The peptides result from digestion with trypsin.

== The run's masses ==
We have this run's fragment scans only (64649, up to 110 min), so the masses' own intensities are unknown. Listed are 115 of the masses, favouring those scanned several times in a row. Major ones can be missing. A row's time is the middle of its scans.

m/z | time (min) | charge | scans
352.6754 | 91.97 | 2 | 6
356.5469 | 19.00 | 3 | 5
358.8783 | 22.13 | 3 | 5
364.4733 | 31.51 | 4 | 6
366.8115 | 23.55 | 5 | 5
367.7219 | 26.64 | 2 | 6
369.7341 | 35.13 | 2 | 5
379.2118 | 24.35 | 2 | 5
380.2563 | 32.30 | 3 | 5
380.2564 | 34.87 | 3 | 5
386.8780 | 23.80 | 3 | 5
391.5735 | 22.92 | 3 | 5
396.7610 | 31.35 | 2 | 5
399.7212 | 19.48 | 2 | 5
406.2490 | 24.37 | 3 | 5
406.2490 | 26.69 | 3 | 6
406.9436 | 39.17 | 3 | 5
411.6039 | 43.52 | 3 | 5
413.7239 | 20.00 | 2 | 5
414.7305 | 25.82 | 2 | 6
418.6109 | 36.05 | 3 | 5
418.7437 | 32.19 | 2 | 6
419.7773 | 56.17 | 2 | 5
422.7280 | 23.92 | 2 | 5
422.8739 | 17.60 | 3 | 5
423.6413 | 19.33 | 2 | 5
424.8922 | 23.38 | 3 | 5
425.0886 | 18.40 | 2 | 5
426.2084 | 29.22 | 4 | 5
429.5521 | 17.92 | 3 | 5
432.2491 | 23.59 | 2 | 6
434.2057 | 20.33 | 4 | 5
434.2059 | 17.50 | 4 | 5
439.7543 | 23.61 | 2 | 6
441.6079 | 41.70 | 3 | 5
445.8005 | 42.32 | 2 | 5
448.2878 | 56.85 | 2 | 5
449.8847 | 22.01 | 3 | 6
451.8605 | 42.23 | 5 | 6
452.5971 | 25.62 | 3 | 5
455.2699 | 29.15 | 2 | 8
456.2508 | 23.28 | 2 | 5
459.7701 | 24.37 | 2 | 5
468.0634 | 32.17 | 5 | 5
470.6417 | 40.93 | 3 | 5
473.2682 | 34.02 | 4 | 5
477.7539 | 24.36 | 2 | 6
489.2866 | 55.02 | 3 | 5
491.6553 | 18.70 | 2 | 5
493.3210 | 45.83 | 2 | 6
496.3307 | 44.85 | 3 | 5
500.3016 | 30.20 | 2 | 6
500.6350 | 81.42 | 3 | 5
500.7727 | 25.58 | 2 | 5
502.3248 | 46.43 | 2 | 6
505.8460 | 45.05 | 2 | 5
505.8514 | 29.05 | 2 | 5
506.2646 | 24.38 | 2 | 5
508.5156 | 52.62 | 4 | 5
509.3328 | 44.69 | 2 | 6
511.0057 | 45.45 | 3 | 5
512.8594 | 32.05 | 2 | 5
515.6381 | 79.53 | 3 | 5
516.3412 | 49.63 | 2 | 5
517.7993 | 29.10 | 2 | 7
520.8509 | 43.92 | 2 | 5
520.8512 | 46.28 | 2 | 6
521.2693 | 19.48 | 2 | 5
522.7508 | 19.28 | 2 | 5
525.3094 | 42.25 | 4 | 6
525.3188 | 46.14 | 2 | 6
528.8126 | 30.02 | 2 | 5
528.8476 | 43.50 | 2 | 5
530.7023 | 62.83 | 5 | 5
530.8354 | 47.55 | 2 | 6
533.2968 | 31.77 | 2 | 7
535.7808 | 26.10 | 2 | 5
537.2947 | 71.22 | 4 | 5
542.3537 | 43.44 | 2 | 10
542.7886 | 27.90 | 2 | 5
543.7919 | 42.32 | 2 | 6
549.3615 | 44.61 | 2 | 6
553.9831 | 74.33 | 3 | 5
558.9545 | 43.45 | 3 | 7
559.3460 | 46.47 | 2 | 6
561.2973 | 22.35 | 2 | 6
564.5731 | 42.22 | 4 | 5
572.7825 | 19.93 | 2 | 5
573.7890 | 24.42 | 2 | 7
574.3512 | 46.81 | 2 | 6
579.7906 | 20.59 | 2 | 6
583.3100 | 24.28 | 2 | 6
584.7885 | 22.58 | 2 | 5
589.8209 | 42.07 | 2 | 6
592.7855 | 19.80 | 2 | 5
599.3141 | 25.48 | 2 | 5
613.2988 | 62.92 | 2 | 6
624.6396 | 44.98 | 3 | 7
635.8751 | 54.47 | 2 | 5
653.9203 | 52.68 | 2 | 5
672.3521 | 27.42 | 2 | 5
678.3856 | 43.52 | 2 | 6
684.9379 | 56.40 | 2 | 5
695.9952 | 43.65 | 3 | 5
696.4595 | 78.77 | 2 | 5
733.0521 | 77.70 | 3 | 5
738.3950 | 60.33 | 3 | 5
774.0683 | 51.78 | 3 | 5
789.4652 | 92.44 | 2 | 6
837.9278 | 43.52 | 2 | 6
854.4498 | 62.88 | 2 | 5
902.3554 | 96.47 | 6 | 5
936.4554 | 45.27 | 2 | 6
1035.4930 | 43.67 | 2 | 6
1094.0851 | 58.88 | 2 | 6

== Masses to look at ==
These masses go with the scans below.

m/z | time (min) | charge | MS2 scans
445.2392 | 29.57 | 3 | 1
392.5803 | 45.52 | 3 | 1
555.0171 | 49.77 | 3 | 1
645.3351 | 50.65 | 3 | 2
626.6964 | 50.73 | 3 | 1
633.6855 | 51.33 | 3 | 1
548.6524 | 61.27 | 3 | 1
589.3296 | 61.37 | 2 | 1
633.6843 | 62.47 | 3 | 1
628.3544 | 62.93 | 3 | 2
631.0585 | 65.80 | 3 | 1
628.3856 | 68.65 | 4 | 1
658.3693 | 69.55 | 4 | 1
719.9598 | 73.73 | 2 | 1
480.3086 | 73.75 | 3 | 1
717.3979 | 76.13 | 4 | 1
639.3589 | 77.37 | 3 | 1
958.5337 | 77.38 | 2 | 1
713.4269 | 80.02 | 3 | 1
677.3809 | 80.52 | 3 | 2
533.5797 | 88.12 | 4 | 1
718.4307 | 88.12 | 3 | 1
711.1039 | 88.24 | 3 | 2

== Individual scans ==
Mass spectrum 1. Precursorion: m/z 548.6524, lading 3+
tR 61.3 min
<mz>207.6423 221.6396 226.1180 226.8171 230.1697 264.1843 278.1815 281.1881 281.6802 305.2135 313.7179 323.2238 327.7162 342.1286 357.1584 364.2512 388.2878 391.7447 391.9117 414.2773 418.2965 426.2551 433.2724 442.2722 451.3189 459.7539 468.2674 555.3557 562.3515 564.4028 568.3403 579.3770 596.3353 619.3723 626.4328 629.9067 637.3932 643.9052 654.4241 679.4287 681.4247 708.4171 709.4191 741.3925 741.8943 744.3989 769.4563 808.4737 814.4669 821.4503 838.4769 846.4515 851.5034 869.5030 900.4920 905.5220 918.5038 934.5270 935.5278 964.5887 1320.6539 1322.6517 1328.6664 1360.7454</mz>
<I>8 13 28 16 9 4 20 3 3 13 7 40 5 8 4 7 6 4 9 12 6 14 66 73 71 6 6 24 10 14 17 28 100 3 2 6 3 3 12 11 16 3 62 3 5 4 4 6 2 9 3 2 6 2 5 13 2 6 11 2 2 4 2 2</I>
What each peak is: 451.3189: y1, 579.3770: y2, 838.4769: y4, 935.5278: y5, 468.2674: y5++, 433.2724: b1, 596.3353: b2, 709.4191: b3, 934.5270: b5, 562.3515: y2-NH3, 281.6802: y2-NH3++, 821.4503: y4-NH3, 918.5038: y5-NH3, 459.7539: y5-NH3++, 568.3403: a2, 681.4247: a3, 226.1180: internal-PQ, 357.1584: internal-PQM, 305.2135: cleaved tag
Likeliest peptide: (+304.21)-QYLPQMQK(+304.21)
How sure: 0.99

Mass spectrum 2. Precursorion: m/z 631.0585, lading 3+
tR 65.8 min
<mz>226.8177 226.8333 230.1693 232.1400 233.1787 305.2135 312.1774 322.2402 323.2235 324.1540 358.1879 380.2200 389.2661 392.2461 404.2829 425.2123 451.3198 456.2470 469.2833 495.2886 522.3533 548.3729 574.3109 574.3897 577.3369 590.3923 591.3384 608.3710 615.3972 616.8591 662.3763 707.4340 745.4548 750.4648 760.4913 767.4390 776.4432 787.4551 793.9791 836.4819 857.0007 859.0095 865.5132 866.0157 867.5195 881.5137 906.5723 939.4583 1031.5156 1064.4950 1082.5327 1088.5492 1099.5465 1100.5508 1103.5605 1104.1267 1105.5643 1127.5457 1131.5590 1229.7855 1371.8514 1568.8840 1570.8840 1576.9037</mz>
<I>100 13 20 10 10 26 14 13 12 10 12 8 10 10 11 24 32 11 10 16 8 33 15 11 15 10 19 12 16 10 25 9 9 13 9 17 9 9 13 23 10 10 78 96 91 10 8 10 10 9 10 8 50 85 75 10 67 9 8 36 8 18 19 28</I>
What each peak is: 389.2661: y4++, 906.5723: y5, 1229.7855: y8, 615.3972: y8++, 1371.8514: y10, 750.4648: y11++, 392.2461: b1, 591.3384: b3, 662.3763: b4, 590.3923: y2-NH3, 760.4913: y4-NH3, 574.3109: b3-NH3, 305.2135: cleaved tag
Likeliest peptide: (+304.21)-SQAAPLLEAVK(+304.21)R
How sure: 0.90

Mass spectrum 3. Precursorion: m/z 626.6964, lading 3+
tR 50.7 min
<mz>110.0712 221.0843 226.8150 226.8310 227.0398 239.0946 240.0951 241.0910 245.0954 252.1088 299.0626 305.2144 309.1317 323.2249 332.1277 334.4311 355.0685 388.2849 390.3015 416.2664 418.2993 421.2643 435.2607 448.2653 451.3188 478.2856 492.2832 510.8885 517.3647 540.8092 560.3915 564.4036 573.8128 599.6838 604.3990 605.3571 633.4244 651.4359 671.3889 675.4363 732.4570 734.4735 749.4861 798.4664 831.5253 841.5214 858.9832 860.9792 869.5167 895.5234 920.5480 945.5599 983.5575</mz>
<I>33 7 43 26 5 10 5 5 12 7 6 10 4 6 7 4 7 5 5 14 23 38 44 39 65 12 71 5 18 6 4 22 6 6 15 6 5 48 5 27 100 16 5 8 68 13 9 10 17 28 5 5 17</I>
What each peak is: 451.3188: y1, 564.4036: y2, 651.4359: y3, 798.4664: y4, 895.5234: y5, 448.2653: y5++, 573.8128: y7++, 418.2993: b1, 517.3647: b2, 604.3990: b3, 675.4363: b4, 732.4570: b5, 869.5167: b6, 435.2607: b6++, 983.5575: b7, 492.2832: b7++, 540.8092: b8++, 633.4244: y3-H2O, 734.4735: y4-CH4SO, 831.5253: y5-CH4SO, 416.2664: y5-CH4SO++, 390.3015: a1, 841.5214: a6, 245.0954: internal-PM(+15.99), 252.1088: internal-HN, 309.1317: internal-GHN, 332.1277: internal-PM(+15.99)S, 110.0712: Imm-H, 305.2144: cleaved tag
Likeliest peptide: (+304.21)-LVSAGHNPM(+15.99)SIK(+304.21)
How sure: 0.99

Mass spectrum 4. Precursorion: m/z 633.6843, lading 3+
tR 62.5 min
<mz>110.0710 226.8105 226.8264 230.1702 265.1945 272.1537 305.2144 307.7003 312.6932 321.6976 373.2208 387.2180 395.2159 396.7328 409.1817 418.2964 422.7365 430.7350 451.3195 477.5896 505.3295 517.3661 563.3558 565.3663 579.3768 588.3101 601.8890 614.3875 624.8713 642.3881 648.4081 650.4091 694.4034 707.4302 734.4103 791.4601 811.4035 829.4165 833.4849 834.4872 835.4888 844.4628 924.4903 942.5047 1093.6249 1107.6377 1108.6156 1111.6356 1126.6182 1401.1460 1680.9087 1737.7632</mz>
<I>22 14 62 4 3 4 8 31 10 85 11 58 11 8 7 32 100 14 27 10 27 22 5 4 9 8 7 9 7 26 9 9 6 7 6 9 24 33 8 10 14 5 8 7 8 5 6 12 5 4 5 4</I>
What each peak is: 588.3101: y5, 829.4165: y7, 942.5047: y8, 1126.6182: y10, 418.2964: b1, 505.3295: b2, 642.3881: b3, 321.6976: b3++, 387.2180: b4++, 844.4628: b5, 422.7365: b5++, 811.4035: y7-H2O, 924.4903: y8-H2O, 1108.6156: y10-H2O, 312.6932: b3-H2O++, 614.3875: a3, 110.0710: Imm-H, 305.2144: cleaved tag
Likeliest peptide: (+304.21)-ISHMALLP(+15.99)QGQVER
How sure: 0.75

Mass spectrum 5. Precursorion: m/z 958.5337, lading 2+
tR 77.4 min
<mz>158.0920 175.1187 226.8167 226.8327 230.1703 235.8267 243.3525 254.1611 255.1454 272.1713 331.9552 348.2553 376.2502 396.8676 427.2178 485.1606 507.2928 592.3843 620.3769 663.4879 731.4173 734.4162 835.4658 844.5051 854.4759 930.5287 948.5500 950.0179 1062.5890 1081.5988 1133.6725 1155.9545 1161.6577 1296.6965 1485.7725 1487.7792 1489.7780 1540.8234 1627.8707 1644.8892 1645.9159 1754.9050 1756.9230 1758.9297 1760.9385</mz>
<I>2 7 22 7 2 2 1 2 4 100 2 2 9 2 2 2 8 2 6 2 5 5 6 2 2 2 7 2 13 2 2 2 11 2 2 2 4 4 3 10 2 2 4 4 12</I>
What each peak is: 175.1187: y1, 272.1713: y2, 854.4759: y8, 1081.5988: y10, 1296.6965: y12, 1540.8234: y14, 376.2502: b1, 507.2928: b2, 620.3769: b3, 734.4162: b4, 835.4658: b5, 948.5500: b6, 1062.5890: b7, 1161.6577: b8, 1644.8892: b13, 158.0920: y1-NH3, 254.1611: y2-H2O, 255.1454: y2-NH3, 930.5287: b6-H2O, 1627.8707: b13-NH3, 348.2553: a1, 592.3843: a3, 1133.6725: a8, 950.0179: precursor-NH3++, 427.2178: internal-PTLD
Likeliest peptide: (+304.21)-AMLNTLNVGPTLDPR
How sure: 0.99

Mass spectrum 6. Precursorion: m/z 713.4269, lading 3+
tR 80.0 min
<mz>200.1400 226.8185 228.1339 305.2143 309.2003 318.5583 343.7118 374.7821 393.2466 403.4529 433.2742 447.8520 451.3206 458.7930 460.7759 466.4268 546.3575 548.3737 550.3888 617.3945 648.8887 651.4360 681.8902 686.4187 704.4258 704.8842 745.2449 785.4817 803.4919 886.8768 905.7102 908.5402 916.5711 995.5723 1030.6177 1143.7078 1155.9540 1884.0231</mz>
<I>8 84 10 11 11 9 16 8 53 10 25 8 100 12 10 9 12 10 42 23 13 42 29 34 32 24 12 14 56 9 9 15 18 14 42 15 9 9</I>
What each peak is: 451.3206: y1, 550.3888: y2, 651.4360: y3, 908.5402: y5, 995.5723: y6, 433.2742: b1, 546.3575: b2, 617.3945: b3, 704.4258: b4, 803.4919: b5, 916.5711: b6, 1030.6177: b7, 1143.7078: b8, 686.4187: b4-H2O, 785.4817: b5-H2O, 200.1400: internal-LN-CO, 228.1339: internal-LN, 305.2143: cleaved tag
Likeliest peptide: (+304.21)-QIASVLNISEQTVK(+304.21)
How sure: 0.99

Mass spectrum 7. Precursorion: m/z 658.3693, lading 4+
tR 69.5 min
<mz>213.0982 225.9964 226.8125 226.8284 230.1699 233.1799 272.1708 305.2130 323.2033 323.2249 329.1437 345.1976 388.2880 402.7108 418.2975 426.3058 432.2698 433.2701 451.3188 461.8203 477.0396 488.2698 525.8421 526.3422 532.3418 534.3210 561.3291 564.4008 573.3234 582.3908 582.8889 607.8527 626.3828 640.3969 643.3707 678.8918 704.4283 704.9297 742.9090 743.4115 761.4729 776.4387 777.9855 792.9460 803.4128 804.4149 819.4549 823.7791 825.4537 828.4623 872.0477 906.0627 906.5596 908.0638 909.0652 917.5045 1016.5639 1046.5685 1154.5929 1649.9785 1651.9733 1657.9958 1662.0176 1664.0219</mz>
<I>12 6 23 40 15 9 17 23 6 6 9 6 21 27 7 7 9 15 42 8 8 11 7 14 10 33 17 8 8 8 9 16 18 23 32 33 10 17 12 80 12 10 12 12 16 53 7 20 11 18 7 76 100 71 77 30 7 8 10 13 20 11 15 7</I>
What each peak is: 213.0982: y2, 323.2033: y3++, 776.4387: y4, 488.2698: y6++, 1046.5685: y7, 573.3234: y8++, 534.3210: b4++, 607.8527: b5++, 643.3707: b6++, 678.8918: b7++, 743.4115: b8++, 792.9460: b9++, 828.4623: b10++, 819.4549: b10-H2O++, 305.2130: cleaved tag
Likeliest peptide: (+304.21)-K(+304.21)TNDFAAEVAAQMK(+304.21)GH
How sure: 0.99

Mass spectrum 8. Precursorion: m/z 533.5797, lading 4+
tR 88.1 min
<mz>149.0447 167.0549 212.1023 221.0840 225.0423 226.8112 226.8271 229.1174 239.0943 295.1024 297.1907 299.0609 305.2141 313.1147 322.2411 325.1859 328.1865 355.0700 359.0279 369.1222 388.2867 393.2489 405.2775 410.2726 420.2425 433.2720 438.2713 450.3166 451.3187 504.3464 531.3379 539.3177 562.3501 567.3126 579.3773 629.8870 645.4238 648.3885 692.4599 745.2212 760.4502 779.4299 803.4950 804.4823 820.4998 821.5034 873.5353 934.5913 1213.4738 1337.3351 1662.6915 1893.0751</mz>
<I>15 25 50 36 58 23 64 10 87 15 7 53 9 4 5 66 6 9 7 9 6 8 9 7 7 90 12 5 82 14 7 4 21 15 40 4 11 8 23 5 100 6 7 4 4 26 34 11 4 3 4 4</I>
What each peak is: 451.3187: y1, 579.3773: y2, 692.4599: y3, 821.5034: y4, 934.5913: y5, 629.8870: y8++, 433.2720: b1, 645.4238: b3, 760.4502: b4, 873.5353: b5, 562.3501: y2-NH3, 803.4950: y4-H2O, 804.4823: y4-NH3, 405.2775: a1, 504.3464: a2, 212.1023: internal-PN, 229.1174: internal-ID, 325.1859: internal-IPN, 328.1865: internal-VID, 438.2713: internal-IPNL, 567.3126: internal-PNLIE, 305.2141: cleaved tag
Likeliest peptide: (+304.21)-QVIDIPNLIELQK(+304.21)
How sure: 0.99

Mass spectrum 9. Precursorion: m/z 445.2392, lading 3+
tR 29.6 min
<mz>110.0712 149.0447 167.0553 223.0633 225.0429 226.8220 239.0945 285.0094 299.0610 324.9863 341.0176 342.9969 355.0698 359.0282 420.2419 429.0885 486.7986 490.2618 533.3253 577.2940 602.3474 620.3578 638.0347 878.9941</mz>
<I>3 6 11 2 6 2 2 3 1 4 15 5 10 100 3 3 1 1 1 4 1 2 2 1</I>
What each peak is: 490.2618: y4, 577.2940: y5, 420.2419: b1, 533.3253: b2, 620.3578: b3, 602.3474: b3-H2O, 110.0712: Imm-H
Likeliest peptide: (+304.21)-DISHSSVER
How sure: 0.90

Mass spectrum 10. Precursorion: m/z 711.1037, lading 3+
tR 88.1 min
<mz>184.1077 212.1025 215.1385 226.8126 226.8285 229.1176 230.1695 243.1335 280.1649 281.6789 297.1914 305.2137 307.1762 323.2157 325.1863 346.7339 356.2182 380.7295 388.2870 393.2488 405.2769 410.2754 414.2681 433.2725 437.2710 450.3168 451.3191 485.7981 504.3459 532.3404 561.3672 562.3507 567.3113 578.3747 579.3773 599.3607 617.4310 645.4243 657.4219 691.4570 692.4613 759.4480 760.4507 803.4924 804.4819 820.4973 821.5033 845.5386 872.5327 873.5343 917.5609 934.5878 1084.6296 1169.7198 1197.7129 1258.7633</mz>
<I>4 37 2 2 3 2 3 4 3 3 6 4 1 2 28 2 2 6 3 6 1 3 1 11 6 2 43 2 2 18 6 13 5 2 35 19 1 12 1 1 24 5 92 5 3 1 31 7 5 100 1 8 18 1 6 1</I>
The same neutral mass as scan 8, in a different charge state and at about the same time. Shared peaks include scan 8's b3, b4, b5, y1, y2, y3, y4 and y5.
What each peak is: 451.3191: y1, 579.3773: y2, 692.4613: y3, 346.7339: y3++, 821.5033: y4, 934.5878: y5, 1258.7633: y8, 433.2725: b1, 532.3404: b2, 645.4243: b3, 760.4507: b4, 873.5343: b5, 1084.6296: b7, 1197.7129: b8, 561.3672: y2-H2O, 562.3507: y2-NH3, 281.6789: y2-NH3++, 803.4924: y4-H2O, 804.4819: y4-NH3, 917.5609: y5-NH3, 405.2769: a1, 504.3459: a2, 617.4310: a3, 845.5386: a5, 1169.7198: a8, 184.1077: internal-PN-CO, 212.1025: internal-PN, 215.1385: internal-IE-CO, 229.1176: internal-ID, 243.1335: internal-IE, 325.1863: internal-IPN, 356.2182: internal-LIE, 567.3113: internal-PNLIE, 305.2137: cleaved tag
Likeliest peptide: (+304.21)-QVIDIPNLIELQK(+304.21)
How sure: 0.99

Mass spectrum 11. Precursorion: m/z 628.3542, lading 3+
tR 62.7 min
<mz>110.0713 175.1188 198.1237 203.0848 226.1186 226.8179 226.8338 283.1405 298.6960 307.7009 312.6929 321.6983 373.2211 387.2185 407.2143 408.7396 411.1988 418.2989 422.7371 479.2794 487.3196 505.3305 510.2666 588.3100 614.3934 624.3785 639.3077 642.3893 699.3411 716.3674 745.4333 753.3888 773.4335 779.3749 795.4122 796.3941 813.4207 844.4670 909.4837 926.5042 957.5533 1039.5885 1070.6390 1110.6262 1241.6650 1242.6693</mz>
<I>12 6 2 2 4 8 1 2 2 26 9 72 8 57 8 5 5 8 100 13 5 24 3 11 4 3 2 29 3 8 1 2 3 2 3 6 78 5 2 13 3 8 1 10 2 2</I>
What each peak is: 175.1188: y1, 588.3100: y5, 716.3674: y6, 813.4207: y7, 407.2143: y7++, 926.5042: y8, 1039.5885: y9, 1110.6262: y10, 1241.6650: y11, 418.2989: b1, 505.3305: b2, 642.3893: b3, 321.6983: b3++, 773.4335: b4, 387.2185: b4++, 844.4670: b5, 422.7371: b5++, 957.5533: b6, 479.2794: b6++, 1070.6390: b7, 699.3411: y6-NH3, 795.4122: y7-H2O, 796.3941: y7-NH3, 909.4837: y8-NH3, 487.3196: b2-H2O, 624.3785: b3-H2O, 312.6929: b3-H2O++, 614.3934: a3, 745.4333: a4, 198.1237: internal-PQ-CO, 203.0848: internal-MA, 226.1186: internal-PQ, 283.1405: internal-PQG, 411.1988: internal-PQGQ, 510.2666: internal-PQGQV, 639.3077: internal-PQGQVE, 110.0713: Imm-H, 1242.6693: y11 13C
Likeliest peptide: (+304.21)-ISHMALLPQGQVER
How sure: 0.99

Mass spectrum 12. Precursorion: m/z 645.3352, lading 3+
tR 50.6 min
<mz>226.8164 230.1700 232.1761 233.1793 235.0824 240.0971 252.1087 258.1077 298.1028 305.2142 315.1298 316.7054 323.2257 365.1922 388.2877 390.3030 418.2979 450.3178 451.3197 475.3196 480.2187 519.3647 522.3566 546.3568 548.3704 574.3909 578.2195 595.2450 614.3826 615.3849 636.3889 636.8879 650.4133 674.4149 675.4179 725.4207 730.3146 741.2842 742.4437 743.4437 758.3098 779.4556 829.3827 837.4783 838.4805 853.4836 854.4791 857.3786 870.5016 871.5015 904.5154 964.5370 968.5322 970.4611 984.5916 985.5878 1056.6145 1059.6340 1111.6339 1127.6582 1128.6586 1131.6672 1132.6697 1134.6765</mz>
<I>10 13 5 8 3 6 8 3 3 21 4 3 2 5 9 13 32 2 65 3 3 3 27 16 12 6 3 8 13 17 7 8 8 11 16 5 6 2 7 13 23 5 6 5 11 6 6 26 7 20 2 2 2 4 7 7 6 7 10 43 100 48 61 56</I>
What each peak is: 451.3197: y1, 522.3566: y2, 650.4133: y3, 779.4556: y4, 964.5370: y6, 252.1087: b2, 365.1922: b3, 480.2187: b4, 595.2450: b5, 758.3098: b6, 857.3786: b7, 970.4611: b8, 235.0824: b2-NH3, 578.2195: b5-NH3, 741.2842: b6-NH3, 730.3146: a6, 829.3827: a7, 315.1298: internal-GQE, 305.2142: cleaved tag
Likeliest peptide: NHLDDYVIGQEQAK(+304.21)
How sure: 0.99

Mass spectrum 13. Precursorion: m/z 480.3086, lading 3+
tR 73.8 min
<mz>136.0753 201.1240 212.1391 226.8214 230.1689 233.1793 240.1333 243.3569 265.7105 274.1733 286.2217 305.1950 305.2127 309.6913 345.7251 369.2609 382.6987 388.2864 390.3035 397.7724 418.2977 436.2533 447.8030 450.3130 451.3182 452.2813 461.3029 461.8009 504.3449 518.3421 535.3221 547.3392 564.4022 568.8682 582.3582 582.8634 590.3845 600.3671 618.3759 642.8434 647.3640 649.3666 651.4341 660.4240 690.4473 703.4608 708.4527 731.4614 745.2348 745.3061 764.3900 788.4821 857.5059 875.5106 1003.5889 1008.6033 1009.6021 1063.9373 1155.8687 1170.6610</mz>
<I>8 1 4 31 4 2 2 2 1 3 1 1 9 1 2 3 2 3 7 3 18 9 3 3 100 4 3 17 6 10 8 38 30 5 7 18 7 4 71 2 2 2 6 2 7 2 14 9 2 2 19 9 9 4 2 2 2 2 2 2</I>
What each peak is: 451.3182: y1, 564.4022: y2, 651.4341: y3, 708.4527: y4, 418.2977: b1, 547.3392: b2, 618.3759: b3, 731.4614: b4, 788.4821: b5, 875.5106: b6, 690.4473: y4-H2O, 345.7251: y4-H2O++, 600.3671: b3-H2O, 857.5059: b6-H2O, 390.3035: a1, 590.3845: a3, 703.4608: a4, 201.1240: internal-SL, 305.2127: cleaved tag
Likeliest peptide: (+304.21)-IEALGSLK(+304.21)
How sure: 0.99

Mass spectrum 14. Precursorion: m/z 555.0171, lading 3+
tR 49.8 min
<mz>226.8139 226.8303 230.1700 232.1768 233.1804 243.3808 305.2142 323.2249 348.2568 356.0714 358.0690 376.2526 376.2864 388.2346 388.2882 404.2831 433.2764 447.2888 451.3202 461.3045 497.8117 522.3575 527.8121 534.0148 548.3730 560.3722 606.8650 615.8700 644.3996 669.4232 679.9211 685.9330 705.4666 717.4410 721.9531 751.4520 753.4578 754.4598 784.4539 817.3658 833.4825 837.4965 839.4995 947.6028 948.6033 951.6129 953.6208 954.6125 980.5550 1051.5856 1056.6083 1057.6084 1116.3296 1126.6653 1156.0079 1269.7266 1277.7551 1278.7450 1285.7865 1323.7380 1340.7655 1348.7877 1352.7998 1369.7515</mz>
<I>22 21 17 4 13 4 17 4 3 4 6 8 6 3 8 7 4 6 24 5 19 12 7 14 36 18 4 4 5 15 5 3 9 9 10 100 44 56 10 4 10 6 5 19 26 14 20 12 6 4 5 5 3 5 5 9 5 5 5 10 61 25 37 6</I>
What each peak is: 451.3202: y1, 522.3575: y2, 669.4232: y3, 784.4539: y4, 644.3996: y6++, 376.2526: b1, 447.2888: b2, 497.8117: b4++, 606.8650: b6++, 348.2568: a1, 305.2142: cleaved tag
Likeliest peptide: (+304.21)-AAK(+304.21)DFAK(+304.21)
How sure: 0.90

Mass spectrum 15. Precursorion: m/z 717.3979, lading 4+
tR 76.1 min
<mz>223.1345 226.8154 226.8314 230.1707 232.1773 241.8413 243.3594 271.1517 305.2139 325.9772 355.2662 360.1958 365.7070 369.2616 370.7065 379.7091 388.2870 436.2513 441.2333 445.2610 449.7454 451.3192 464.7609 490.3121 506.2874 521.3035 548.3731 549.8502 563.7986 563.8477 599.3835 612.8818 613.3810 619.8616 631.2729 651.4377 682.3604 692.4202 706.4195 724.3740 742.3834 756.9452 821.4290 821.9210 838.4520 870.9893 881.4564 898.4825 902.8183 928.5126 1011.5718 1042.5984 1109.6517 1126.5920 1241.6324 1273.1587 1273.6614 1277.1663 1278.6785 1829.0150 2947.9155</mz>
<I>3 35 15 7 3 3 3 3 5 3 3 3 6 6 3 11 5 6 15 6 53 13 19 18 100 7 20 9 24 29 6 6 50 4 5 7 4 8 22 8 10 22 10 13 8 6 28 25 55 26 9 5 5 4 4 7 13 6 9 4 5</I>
What each peak is: 445.2610: y3, 223.1345: y3++, 898.4825: y8, 449.7454: y8++, 1011.5718: y9, 506.2874: y9++, 1126.5920: y10, 563.7986: y10++, 1241.6324: y11, 821.4290: y14++, 369.2616: b1++, 490.3121: b3++, 563.8477: b4++, 613.3810: b5++, 706.4195: b6++, 756.9452: b7++, 870.9893: b9++, 928.5126: b10++, 881.4564: y8-NH3, 441.2333: y8-NH3++, 1109.6517: b4-NH3, 271.1517: internal-NR, 305.2139: cleaved tag
Likeliest peptide: (+304.21)-K(+304.21)NQFVWTIDDIPAGVENRR
How sure: 0.99

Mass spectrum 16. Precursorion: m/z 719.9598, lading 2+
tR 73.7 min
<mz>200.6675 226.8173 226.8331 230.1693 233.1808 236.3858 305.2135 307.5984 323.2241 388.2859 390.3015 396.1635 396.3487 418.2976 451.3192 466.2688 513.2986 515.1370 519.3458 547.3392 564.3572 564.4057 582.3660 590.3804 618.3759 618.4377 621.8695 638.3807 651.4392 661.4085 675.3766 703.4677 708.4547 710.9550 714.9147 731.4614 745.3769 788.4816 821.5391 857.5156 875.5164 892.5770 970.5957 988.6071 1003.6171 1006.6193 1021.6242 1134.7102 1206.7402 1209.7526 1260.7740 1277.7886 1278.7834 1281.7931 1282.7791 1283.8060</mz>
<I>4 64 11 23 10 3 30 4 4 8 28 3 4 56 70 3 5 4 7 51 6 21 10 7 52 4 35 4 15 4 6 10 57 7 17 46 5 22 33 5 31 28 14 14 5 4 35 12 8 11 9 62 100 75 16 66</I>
The same neutral mass as scan 13, at another charge and at about the same time. Recurring here: scan 13's b3, b4, b5, b6, y1, y2, y3 and y4.
What each peak is: 451.3192: y1, 564.4057: y2, 651.4392: y3, 708.4547: y4, 821.5391: y5, 892.5770: y6, 1021.6242: y7, 418.2976: b1, 547.3392: b2, 618.3759: b3, 731.4614: b4, 788.4816: b5, 875.5164: b6, 988.6071: b7, 1003.6171: y7-H2O, 970.5957: b7-H2O, 390.3015: a1, 519.3458: a2, 590.3804: a3, 703.4677: a4, 710.9550: precursor-H2O++, 305.2135: cleaved tag
Likeliest peptide: (+304.21)-IEALGSLK(+304.21)
How sure: 0.99

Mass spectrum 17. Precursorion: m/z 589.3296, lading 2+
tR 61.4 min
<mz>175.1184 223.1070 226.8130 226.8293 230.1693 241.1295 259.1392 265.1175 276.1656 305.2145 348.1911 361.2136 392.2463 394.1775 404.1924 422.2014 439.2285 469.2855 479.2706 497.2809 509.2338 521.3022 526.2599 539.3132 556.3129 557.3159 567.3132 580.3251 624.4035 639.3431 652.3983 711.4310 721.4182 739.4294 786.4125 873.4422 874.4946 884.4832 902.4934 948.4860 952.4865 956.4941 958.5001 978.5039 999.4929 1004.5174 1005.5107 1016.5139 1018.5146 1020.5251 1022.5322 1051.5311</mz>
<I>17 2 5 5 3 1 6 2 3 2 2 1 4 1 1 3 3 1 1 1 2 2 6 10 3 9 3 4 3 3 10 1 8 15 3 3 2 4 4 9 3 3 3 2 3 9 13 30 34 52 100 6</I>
What each peak is: 175.1184: y1, 276.1656: y2, 439.2285: y3, 526.2599: y4, 639.3431: y5, 786.4125: y6, 392.2463: b1, 539.3132: b2, 652.3983: b3, 739.4294: b4, 902.4934: b5, 259.1392: y2-NH3, 422.2014: y3-NH3, 509.2338: y4-NH3, 521.3022: b2-H2O, 721.4182: b4-H2O, 884.4832: b5-H2O, 624.4035: a3, 711.4310: a4, 874.4946: a5, 580.3251: precursor-H2O++, 348.1911: internal-FLS, 305.2145: cleaved tag
Likeliest peptide: (+304.21)-SFLSYTR
How sure: 0.99

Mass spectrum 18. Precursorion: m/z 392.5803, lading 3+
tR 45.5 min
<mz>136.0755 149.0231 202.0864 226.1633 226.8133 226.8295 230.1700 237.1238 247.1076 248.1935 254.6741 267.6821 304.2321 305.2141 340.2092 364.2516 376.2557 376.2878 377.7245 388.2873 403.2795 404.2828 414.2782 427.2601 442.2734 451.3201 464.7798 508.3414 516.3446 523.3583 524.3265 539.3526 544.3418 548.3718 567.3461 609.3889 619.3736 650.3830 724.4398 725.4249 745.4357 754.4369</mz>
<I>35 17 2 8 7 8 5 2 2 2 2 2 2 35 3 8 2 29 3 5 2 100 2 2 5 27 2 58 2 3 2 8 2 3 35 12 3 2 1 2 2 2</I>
What each peak is: 451.3201: y1, 226.1633: y1++, 508.3414: y2, 254.6741: y2++, 609.3889: y3, 567.3461: b5, 725.4249: b7, 650.3830: b6-H2O, 539.3526: a5, 305.2141: cleaved tag
Likeliest peptide: (+42.01)-ILGLQTGK(+304.21)
How sure: 0.60

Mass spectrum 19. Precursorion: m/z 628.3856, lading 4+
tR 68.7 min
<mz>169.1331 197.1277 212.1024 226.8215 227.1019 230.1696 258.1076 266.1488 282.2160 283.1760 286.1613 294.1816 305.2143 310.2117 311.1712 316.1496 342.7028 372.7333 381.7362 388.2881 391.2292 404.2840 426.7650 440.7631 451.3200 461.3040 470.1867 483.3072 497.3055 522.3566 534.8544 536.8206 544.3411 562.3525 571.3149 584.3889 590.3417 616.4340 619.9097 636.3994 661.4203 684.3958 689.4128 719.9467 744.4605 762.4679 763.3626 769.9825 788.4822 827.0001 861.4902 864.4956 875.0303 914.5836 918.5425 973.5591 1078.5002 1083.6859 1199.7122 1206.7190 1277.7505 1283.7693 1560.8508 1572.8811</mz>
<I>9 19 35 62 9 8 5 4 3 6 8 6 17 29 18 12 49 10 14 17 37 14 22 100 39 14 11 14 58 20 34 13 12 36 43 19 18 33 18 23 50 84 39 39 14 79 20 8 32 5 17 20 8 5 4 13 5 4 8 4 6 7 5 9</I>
What each peak is: 451.3200: y1, 522.3566: y2, 636.3994: y3, 534.8544: y4++, 584.3889: y5++, 619.9097: y6++, 719.9467: y8++, 875.0303: y11++, 404.2840: b1, 461.3040: b2, 562.3525: b3, 661.4203: b4, 762.4679: b5, 973.5591: b7, 544.3411: b3-H2O, 744.4605: b5-H2O, 311.1712: internal-PNV, 305.2143: cleaved tag
Likeliest peptide: (+304.21)-VGTVTPNVAEAVK(+304.21)NAK(+304.21)
How sure: 0.99

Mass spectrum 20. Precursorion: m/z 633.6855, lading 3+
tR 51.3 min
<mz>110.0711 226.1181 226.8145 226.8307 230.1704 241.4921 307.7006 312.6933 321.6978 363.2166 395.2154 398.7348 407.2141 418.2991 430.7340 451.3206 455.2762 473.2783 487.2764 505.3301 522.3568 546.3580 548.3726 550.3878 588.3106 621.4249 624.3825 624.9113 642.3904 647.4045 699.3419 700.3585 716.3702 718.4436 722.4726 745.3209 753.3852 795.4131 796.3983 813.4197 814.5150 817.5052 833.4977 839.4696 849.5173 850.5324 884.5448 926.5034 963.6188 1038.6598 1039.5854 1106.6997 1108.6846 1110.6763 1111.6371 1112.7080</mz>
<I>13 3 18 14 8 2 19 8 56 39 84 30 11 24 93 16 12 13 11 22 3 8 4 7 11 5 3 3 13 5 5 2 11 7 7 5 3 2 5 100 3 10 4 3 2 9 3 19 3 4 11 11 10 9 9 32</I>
Against scan 11, this peptide measures about 15.99 Da heavier. The peaks in common include that scan's b3, b3++, y5, y6, y7, y7++, y8 and y9. Shifted by that mass, divided by the ion's charge: scan 11's b4++ to 395.2154, b5++ to 430.7340, b6++ to 487.2764.
What each peak is: 588.3106: y5, 716.3702: y6, 813.4197: y7, 407.2141: y7++, 926.5034: y8, 1039.5854: y9, 418.2991: b1, 505.3301: b2, 642.3904: b3, 321.6978: b3++, 395.2154: b4++, 430.7340: b5++, 487.2764: b6++, 699.3419: y6-NH3, 795.4131: y7-H2O, 796.3983: y7-NH3, 624.3825: b3-H2O, 312.6933: b3-H2O++, 226.1181: internal-PQ, 110.0711: Imm-H
Likeliest peptide: (+304.21)-ISHM(+15.99)ALLPQGQVER
How sure: 0.99

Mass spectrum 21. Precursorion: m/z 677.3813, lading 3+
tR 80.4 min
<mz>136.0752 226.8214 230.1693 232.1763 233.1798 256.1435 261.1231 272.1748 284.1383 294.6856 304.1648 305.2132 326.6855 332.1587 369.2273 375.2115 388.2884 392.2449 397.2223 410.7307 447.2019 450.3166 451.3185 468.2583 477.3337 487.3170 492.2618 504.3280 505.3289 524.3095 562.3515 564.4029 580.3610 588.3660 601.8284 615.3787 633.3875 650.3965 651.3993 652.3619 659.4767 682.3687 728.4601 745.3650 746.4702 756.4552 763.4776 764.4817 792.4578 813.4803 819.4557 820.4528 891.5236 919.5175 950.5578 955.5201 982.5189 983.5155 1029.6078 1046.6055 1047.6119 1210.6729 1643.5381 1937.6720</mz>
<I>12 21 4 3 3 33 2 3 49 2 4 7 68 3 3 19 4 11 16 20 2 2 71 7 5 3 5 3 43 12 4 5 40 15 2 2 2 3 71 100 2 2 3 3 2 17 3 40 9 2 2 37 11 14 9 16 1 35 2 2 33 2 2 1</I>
What each peak is: 451.3185: y1, 580.3610: y2, 651.3993: y3, 764.4817: y4, 950.5578: y5, 1047.6119: y6, 524.3095: y6++, 1210.6729: y7, 392.2449: b1, 505.3289: b2, 652.3619: b3, 820.4528: b5, 983.5155: b6, 562.3515: y2-H2O, 633.3875: y3-H2O, 746.4702: y4-H2O, 1029.6078: y6-H2O, 487.3170: b2-H2O, 588.3660: b3-CH4SO, 756.4552: b5-CH4SO, 919.5175: b6-CH4SO, 477.3337: a2, 792.4578: a5, 955.5201: a6, 256.1435: internal-PW-CO, 261.1231: internal-YP, 284.1383: internal-PW, 332.1587: internal-PAY, 397.2223: internal-PWL, 447.2019: internal-YPW, 468.2583: internal-PWLA, 136.0752: Imm-Y, 305.2132: cleaved tag
Likeliest peptide: (+304.21)-SIM(+15.99)PAYPWLAEK(+304.21)
How sure: 0.99

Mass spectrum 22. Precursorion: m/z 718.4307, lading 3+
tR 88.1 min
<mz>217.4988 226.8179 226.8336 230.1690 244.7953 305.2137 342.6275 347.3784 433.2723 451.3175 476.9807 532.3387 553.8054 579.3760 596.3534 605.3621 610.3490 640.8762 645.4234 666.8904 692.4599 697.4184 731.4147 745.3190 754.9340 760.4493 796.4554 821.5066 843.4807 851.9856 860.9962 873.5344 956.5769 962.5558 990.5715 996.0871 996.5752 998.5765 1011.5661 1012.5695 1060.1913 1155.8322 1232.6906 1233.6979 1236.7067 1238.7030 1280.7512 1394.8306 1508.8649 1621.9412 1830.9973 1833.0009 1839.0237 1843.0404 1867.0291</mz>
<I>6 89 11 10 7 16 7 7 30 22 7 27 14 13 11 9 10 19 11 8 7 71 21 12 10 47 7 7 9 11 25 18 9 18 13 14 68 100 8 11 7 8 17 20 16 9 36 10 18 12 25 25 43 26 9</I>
Relative to scan 8, this peptide measures about 21.98 Da heavier. The peaks in common include that scan's b1, b3, b4, b5, y1, y2 and y3. Shifted by that mass, divided by the ion's charge: scan 8's y4 to 843.4807, y5 to 956.5769, y8++ to 640.8762.
What each peak is: 451.3175: y1, 579.3760: y2, 692.4599: y3, 843.4807: y4, 956.5769: y5, 1280.7512: y8, 640.8762: y8++, 697.4184: y9++, 1508.8649: y10, 754.9340: y10++, 1621.9412: y11, 433.2723: b1, 532.3387: b2, 645.4234: b3, 760.4493: b4, 873.5344: b5, 305.2137: cleaved tag
Likeliest peptide: (+304.21)-QVIDIPNLIELQK(+304.21) + a sodium ion in place of a proton (+21.982 Da) (site open)
How sure: 0.90

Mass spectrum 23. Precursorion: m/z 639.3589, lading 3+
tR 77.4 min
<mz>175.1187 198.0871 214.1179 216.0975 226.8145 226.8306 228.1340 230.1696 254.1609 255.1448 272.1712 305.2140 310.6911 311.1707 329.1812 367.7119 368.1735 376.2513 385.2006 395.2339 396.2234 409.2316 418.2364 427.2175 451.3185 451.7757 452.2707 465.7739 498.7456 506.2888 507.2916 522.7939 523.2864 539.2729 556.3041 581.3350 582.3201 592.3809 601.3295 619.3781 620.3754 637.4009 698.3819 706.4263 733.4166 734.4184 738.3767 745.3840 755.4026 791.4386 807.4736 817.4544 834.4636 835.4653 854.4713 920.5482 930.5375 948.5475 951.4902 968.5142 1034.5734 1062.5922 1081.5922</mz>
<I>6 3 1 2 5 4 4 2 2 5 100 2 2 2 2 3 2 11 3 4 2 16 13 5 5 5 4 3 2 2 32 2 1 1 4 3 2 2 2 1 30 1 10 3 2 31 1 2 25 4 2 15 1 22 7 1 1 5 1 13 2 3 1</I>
The same neutral mass as scan 5, in a different charge state and at about the same time. The peaks in common include scan 5's b4, b5, b6, b7, y1, y2, y8 and y10.
What each peak is: 175.1187: y1, 272.1712: y2, 601.3295: y5, 698.3819: y6, 755.4026: y7, 854.4713: y8, 968.5142: y9, 1081.5922: y10, 376.2513: b1, 507.2916: b2, 620.3754: b3, 734.4184: b4, 835.4653: b5, 948.5475: b6, 1062.5922: b7, 254.1609: y2-H2O, 255.1448: y2-NH3, 738.3767: y7-NH3, 951.4902: y9-NH3, 817.4544: b5-H2O, 930.5375: b6-H2O, 592.3809: a3, 706.4263: a4, 807.4736: a5, 920.5482: a6, 198.0871: internal-NT-H2O, 214.1179: internal-NV, 216.0975: internal-NT, 228.1340: internal-LN, 311.1707: internal-LNT-H2O, 329.1812: internal-LNT, 427.2175: internal-PTLD, 305.2140: cleaved tag
Likeliest peptide: (+304.21)-AMLNTLNVGPTLDPR
How sure: 0.99

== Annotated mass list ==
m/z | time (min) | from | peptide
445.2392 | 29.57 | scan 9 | (+304.21)-DISHSSVER
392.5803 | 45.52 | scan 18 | (+42.01)-ILGLQTGK(+304.21) (uncertain)
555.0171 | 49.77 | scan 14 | (+304.21)-AAK(+304.21)DFAK(+304.21)
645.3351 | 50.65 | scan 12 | NHLDDYVIGQEQAK(+304.21)
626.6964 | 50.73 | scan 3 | (+304.21)-LVSAGHNPM(+15.99)SIK(+304.21)
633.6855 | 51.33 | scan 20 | (+304.21)-ISHM(+15.99)ALLPQGQVER
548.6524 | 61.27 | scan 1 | (+304.21)-QYLPQMQK(+304.21)
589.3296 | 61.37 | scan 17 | (+304.21)-SFLSYTR
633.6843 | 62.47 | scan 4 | (+304.21)-ISHMALLP(+15.99)QGQVER (uncertain)
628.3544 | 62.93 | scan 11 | (+304.21)-ISHMALLPQGQVER
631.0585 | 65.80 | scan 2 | (+304.21)-SQAAPLLEAVK(+304.21)R
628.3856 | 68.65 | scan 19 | (+304.21)-VGTVTPNVAEAVK(+304.21)NAK(+304.21)
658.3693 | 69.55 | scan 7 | (+304.21)-K(+304.21)TNDFAAEVAAQMK(+304.21)GH
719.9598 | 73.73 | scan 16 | (+304.21)-IEALGSLK(+304.21)
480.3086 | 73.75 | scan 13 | (+304.21)-IEALGSLK(+304.21)
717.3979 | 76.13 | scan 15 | (+304.21)-K(+304.21)NQFVWTIDDIPAGVENRR
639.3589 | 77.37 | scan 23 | (+304.21)-AMLNTLNVGPTLDPR
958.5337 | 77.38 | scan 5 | (+304.21)-AMLNTLNVGPTLDPR
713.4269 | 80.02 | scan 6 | (+304.21)-QIASVLNISEQTVK(+304.21)
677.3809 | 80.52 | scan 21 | (+304.21)-SIM(+15.99)PAYPWLAEK(+304.21)
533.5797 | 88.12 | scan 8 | (+304.21)-QVIDIPNLIELQK(+304.21)
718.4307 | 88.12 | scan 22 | (+304.21)-QVIDIPNLIELQK(+304.21) with a sodium ion in place of a proton (+21.982 Da); the site is not settled
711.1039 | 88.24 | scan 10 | (+304.21)-QVIDIPNLIELQK(+304.21)